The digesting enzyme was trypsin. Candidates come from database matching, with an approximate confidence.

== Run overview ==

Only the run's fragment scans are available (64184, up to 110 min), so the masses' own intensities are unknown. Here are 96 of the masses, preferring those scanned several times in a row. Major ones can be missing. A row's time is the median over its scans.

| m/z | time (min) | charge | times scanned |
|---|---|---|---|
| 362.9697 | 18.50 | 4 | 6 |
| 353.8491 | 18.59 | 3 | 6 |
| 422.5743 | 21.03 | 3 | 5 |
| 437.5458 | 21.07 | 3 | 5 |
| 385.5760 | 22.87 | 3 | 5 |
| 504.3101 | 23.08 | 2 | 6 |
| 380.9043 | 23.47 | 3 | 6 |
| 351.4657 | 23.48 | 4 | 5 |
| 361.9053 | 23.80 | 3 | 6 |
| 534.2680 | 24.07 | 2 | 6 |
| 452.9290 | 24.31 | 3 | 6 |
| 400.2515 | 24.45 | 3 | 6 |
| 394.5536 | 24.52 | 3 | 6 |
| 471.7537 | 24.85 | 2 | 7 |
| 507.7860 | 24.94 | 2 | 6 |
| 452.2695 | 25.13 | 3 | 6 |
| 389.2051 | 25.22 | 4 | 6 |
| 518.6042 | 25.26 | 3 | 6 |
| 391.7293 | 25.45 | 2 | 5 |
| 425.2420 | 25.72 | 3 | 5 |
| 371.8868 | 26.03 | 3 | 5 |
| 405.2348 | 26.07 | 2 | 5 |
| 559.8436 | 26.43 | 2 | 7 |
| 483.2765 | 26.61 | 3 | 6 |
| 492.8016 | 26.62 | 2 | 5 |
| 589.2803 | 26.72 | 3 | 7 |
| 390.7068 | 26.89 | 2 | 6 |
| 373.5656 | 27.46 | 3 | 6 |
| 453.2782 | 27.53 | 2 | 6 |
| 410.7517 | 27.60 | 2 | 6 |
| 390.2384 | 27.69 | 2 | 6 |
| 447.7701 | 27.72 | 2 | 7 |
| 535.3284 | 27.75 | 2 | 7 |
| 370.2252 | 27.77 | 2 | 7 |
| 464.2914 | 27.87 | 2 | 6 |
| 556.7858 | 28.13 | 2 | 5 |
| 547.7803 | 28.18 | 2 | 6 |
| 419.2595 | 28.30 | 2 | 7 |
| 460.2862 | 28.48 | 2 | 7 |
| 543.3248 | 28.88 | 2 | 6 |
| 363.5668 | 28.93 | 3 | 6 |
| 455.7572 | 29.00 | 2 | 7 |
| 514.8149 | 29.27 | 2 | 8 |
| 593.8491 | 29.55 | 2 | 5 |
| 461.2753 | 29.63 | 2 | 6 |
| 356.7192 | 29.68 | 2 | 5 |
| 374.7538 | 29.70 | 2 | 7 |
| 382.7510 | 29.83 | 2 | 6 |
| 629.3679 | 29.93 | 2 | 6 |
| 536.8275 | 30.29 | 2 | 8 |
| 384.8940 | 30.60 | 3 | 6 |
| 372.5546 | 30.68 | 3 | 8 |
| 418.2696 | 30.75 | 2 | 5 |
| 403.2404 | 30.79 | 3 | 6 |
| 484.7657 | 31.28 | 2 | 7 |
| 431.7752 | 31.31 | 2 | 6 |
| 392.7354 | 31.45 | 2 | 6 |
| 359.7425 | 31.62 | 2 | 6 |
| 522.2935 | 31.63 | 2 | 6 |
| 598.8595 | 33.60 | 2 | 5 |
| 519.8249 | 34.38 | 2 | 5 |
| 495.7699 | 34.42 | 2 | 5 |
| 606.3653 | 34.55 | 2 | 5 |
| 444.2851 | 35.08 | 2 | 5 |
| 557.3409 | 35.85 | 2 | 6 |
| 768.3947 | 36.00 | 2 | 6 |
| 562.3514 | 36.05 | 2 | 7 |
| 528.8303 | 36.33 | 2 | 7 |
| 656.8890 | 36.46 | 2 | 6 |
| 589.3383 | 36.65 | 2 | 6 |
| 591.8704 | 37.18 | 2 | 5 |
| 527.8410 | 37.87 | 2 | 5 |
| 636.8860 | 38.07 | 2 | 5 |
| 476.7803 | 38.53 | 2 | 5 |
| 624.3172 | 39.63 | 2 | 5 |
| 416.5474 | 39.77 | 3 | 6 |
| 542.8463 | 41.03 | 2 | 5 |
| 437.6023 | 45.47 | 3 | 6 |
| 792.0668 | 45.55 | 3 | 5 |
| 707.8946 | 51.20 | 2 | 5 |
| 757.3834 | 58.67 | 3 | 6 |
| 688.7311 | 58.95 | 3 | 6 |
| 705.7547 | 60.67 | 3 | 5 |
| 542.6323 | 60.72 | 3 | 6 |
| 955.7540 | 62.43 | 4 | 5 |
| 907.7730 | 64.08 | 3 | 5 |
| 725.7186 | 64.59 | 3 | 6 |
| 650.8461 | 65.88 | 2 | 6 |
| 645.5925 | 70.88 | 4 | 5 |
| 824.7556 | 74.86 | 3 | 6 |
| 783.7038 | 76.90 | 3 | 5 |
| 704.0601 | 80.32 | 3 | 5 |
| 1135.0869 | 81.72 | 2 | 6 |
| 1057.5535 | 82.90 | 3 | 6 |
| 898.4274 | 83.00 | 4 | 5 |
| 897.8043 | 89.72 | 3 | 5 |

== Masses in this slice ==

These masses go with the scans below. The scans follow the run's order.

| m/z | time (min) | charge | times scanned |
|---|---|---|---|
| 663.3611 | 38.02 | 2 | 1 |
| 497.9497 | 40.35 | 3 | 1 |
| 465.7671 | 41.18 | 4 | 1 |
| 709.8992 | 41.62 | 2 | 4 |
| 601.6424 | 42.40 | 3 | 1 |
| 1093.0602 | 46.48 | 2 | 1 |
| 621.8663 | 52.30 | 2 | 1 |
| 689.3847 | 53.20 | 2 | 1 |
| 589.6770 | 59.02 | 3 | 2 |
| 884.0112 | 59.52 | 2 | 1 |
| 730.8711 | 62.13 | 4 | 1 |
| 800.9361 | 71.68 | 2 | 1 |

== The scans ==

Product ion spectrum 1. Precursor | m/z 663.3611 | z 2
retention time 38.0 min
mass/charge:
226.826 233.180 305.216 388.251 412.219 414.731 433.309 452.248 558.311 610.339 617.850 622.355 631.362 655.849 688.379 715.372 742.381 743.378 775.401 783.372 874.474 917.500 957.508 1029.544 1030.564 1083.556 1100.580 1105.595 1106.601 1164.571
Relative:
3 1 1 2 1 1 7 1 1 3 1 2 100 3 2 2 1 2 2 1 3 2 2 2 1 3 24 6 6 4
Assigned peaks: y7 at 688.379, y8 at 775.401, y9 at 874.474, b1 at 452.248, b7-CH4SO at 917.500, p-CH4SO^2 at 631.362, whole tag at 305.216
Top hit: [+304.2071]-M[+15.9949]VSNASALGR
Estimated confidence: 0.90

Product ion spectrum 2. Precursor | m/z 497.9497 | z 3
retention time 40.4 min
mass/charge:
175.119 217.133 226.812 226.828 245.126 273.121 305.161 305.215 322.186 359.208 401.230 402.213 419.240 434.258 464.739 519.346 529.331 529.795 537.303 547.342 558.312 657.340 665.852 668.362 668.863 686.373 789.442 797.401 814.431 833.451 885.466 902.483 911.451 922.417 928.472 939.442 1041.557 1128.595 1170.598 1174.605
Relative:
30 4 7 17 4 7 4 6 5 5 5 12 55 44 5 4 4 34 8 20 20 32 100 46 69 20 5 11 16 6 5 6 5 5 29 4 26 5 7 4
Assigned peaks: y1 at 175.119, y2 at 322.186, y3 at 419.240, y8^2 at 529.795, b1 at 434.258, b2 at 547.342, b4 at 789.442, b6^2 at 537.303, y2-NH3 at 305.161, y3-H2O at 401.230, y3-NH3 at 402.213, y4-NH3 at 558.312, y5-NH3 at 686.373, y6-NH3 at 814.431, y7-NH3 at 928.472, y7-NH3^2 at 464.739, y8-NH3 at 1041.557, b2-H2O at 529.331, a2 at 519.346, internal PF-CO at 217.133, internal PF at 245.126, whole tag at 305.215
Top hit: [+304.2071]-ELNQQRPFR
Estimated confidence: 0.99

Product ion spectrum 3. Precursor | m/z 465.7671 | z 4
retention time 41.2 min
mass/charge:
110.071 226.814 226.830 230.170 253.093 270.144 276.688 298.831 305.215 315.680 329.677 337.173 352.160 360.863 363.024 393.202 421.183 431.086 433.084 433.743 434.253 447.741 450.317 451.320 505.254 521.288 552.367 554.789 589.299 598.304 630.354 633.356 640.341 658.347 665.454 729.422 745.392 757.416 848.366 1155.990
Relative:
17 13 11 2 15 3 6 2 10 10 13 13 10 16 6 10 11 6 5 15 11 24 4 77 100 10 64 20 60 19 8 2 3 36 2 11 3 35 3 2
Assigned peaks: y1 at 451.320, y2 at 552.367, y2^2 at 276.688, y3 at 665.454, b1 at 434.253, b2 at 521.288, b3 at 658.347, b3^2 at 329.677, b4 at 757.416, b5^2 at 447.741, b5^3 at 298.831, b6^2 at 505.254, b6^3 at 337.173, b7^2 at 554.789, b8^2 at 598.304, b3-H2O at 640.341, b8-H2O^2 at 589.299, a3 at 630.354, a4 at 729.422, internal HD at 253.093, internal VHD at 352.160, H immonium at 110.071, whole tag at 305.215
Top hit: [+304.2071]-ESHVHDVSITK[+304.2071]
Estimated confidence: 0.99

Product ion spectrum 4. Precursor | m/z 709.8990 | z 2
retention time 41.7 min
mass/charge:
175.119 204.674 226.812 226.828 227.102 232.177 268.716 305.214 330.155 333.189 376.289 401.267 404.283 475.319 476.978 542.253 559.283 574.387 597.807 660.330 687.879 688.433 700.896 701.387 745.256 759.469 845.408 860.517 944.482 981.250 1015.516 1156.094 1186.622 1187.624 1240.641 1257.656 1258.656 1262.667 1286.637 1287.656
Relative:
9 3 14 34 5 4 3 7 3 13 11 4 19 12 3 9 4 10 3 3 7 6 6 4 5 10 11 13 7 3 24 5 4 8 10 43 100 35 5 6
Assigned peaks: y1 at 175.119, y3 at 333.189, y5 at 559.283, y6 at 660.330, y8 at 845.408, y9 at 944.482, y10 at 1015.516, b1 at 404.283, b2 at 475.319, b3 at 574.387, b4 at 688.433, b5 at 759.469, b6 at 860.517, y5-NH3 at 542.253, a1 at 376.289, p-H2O^2 at 700.896, p-NH3^2 at 701.387, whole tag at 305.214
Top hit: [+304.2071]-VAVNATPESAR
Estimated confidence: 0.99

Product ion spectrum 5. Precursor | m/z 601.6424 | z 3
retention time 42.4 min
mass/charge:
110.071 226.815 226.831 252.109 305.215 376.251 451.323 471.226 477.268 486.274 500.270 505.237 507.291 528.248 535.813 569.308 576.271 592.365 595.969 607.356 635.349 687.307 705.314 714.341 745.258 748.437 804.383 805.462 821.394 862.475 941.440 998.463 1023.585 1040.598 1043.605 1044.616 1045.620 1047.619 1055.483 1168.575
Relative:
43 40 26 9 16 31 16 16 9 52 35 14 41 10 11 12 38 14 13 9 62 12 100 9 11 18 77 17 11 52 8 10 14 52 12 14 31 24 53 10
Assigned peaks: y4 at 505.237, y5 at 576.271, y6 at 705.314, y7 at 804.383, y8 at 941.440, y8^2 at 471.226, y9 at 998.463, y10 at 1055.483, y10^2 at 528.248, y11 at 1168.575, y13^2 at 714.341, b1 at 376.251, b2 at 507.291, b3 at 635.349, b4 at 748.437, b5 at 805.462, b6 at 862.475, b7^2 at 500.270, y6-H2O at 687.307, a3 at 607.356, p-NH3^3 at 595.969, internal GGH at 252.109, H immonium at 110.071, whole tag at 305.215
Top hit: [+304.2071]-AMQLGGHVEASNER
Estimated confidence: 0.99

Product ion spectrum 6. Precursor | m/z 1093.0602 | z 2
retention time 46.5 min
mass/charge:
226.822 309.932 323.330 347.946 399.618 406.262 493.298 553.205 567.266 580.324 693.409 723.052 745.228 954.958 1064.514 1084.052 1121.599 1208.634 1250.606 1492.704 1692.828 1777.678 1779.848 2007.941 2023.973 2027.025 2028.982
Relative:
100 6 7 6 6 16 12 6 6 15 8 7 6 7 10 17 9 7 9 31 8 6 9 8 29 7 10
Assigned peaks: y9 at 1064.514, y11 at 1250.606, y14 at 1492.704, y16 at 1692.828, y17 at 1779.848, b1 at 406.262, b2 at 493.298, b3 at 580.324, b4 at 693.409, b9 at 1121.599, b10 at 1208.634, p-H2O^2 at 1084.052
Top hit: [+304.2071]-TSSIGGQSVSYNQVNSPR
Estimated confidence: 0.90

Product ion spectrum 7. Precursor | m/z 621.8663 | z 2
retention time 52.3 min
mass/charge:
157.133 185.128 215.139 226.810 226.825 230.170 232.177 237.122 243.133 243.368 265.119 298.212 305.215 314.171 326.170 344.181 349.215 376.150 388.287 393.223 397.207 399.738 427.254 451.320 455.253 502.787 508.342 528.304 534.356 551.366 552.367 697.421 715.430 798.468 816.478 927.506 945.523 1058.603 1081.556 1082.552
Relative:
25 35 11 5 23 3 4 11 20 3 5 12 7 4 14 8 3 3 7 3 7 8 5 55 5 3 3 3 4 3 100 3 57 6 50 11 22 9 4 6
Assigned peaks: y1 at 451.320, y2 at 552.367, y3 at 715.430, y4 at 816.478, y5 at 945.523, y6 at 1058.603, b2 at 185.128, b3 at 298.212, b4 at 427.254, b5 at 528.304, y2-H2O at 534.356, y3-H2O at 697.421, y4-H2O at 798.468, y4-H2O^2 at 399.738, y5-H2O at 927.506, a2 at 157.133, internal LE-CO at 215.139, internal TY-CO at 237.122, internal LE at 243.133, internal TY at 265.119, internal LET-H2O at 326.170, internal LET at 344.181, whole tag at 305.215
Top hit: AILETYTK[+304.2071]
Estimated confidence: 0.99

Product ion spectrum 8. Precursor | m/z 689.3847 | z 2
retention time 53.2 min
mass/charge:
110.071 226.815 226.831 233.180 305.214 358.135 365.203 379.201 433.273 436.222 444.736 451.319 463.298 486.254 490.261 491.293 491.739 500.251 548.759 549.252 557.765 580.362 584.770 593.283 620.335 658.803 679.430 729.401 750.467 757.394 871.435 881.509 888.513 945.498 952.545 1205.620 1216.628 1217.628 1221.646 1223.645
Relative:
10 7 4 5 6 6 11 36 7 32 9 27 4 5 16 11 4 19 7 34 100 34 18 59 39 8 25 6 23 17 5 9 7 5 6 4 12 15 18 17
Assigned peaks: y4 at 490.261, y9 at 945.498, b1 at 433.273, b6 at 888.513, y7-H2O at 757.394, y7-H2O^2 at 379.201, whole tag at 305.214
Top hit: [+304.2071]-QLGLGDTVDR
Estimated confidence: 0.60
Also possible: anything else, 0.40
Apparently also in the isolation window: [+304.2071]-WEHNQDAMAVEK[+304.2071] [z=3] - y1 at 451.319, y2 at 580.362, b2 at 620.335, y3 at 679.430, y4 at 750.467, b4 at 871.435, y5 at 881.509, y6 at 952.545

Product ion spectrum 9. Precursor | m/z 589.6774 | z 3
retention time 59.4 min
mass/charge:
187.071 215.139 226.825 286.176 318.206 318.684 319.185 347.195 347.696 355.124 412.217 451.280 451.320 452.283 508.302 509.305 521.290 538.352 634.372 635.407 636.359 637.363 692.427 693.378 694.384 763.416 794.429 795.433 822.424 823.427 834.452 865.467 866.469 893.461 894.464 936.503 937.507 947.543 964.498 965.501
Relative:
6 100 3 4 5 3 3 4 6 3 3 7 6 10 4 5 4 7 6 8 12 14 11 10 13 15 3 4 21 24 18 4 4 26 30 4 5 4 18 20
Assigned peaks: y1 at 451.320, y2 at 538.352, y3 at 635.407, y3^2 at 318.206, y4 at 692.427, b2 at 521.290, b3 at 634.372, b4 at 763.416, b5 at 834.452, b6 at 947.543
Top hit: [+304.2071]-ESLEALQGPSK[+304.2071]
Estimated confidence: 0.99

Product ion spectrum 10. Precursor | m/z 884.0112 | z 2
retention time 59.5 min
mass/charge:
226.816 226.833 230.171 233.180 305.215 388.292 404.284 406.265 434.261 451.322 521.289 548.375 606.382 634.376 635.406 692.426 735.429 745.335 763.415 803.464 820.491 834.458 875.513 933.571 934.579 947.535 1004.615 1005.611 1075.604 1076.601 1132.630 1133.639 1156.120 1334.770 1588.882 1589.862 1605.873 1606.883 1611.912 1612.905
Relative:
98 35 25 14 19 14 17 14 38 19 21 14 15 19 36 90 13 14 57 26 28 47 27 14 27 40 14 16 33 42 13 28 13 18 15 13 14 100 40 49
The same neutral mass as scan 9, at another charge and at about the same time. Shared peaks include scan 9's b2, b3, b4, b5, b6, y1, y3 and y4.
Assigned peaks: y1 at 451.322, y3 at 635.406, y4 at 692.426, y5 at 820.491, y6 at 933.571, y7 at 1004.615, y8 at 1133.639, b1 at 434.261, b2 at 521.289, b3 at 634.376, b4 at 763.415, b5 at 834.458, b6 at 947.535, b7 at 1075.604, b8 at 1132.630, y5-NH3 at 803.464, a1 at 406.265, a3 at 606.382, a4 at 735.429, p-NH3^2 at 875.513, whole tag at 305.215, y7 M+1 at 1005.611, b7 M+1 at 1076.601
Top hit: [+304.2071]-ESLEALQGPSK[+304.2071]
Estimated confidence: 0.99

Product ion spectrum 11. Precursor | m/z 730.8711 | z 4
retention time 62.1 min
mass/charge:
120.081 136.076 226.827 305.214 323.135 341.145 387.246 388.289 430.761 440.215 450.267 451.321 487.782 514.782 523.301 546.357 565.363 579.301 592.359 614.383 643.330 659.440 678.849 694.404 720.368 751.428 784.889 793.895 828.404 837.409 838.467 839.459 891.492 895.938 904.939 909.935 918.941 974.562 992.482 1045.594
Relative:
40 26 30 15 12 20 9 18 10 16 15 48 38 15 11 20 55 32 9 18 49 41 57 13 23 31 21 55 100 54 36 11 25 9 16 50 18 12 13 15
Assigned peaks: y1 at 451.321, y2 at 565.363, y3 at 694.404, y4 at 751.428, y5 at 838.467, b3 at 592.359, b6 at 891.492, b7^2 at 514.782, b8^2 at 579.301, b9^2 at 643.330, b10^2 at 678.849, b12^2 at 793.895, b13^2 at 837.409, b14^2 at 918.941, b15^2 at 992.482, b11-H2O^2 at 720.368, b12-H2O^2 at 784.889, b13-H2O^2 at 828.404, b14-H2O^2 at 909.935, F immonium at 120.081, Y immonium at 136.076, whole tag at 305.214
Top hit: [+304.2071]-VTSPMAHEQATESYFVSGENK[+304.2071]
Estimated confidence: 0.99

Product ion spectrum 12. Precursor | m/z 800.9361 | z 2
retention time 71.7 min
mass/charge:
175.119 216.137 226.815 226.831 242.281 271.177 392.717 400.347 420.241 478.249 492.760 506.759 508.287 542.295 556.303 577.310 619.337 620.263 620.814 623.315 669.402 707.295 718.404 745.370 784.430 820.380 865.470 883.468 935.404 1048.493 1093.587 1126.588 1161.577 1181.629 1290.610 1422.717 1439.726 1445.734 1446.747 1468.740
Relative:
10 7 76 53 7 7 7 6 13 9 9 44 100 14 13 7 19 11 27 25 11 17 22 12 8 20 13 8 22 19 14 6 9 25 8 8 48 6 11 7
Assigned peaks: y1 at 175.119, y4 at 508.287, y5 at 623.315, y7 at 883.468, y10 at 1181.629, b1 at 420.241, b3 at 619.337, b4 at 718.404, b5 at 865.470, b7 at 1093.587, y2-NH3 at 271.177
Top hit: [+304.2071]-DAQVFLN[+0.9840]GYIR
Estimated confidence: 0.99

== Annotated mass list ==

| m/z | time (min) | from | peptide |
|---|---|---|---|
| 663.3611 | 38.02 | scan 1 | [+304.2071]-M[+15.9949]VSNASALGR |
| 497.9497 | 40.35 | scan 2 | [+304.2071]-ELNQQRPFR |
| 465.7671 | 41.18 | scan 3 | [+304.2071]-ESHVHDVSITK[+304.2071] |
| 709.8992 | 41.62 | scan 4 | [+304.2071]-VAVNATPESAR |
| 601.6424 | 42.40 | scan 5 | [+304.2071]-AMQLGGHVEASNER |
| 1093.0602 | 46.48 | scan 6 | [+304.2071]-TSSIGGQSVSYNQVNSPR |
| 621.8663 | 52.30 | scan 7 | AILETYTK[+304.2071] |
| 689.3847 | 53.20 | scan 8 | [+304.2071]-QLGLGDTVDR (uncertain) |
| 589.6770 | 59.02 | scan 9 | [+304.2071]-ESLEALQGPSK[+304.2071] |
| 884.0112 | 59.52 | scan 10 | [+304.2071]-ESLEALQGPSK[+304.2071] |
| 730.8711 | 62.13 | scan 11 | [+304.2071]-VTSPMAHEQATESYFVSGENK[+304.2071] |
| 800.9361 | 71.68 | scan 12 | [+304.2071]-DAQVFLN[+0.9840]GYIR |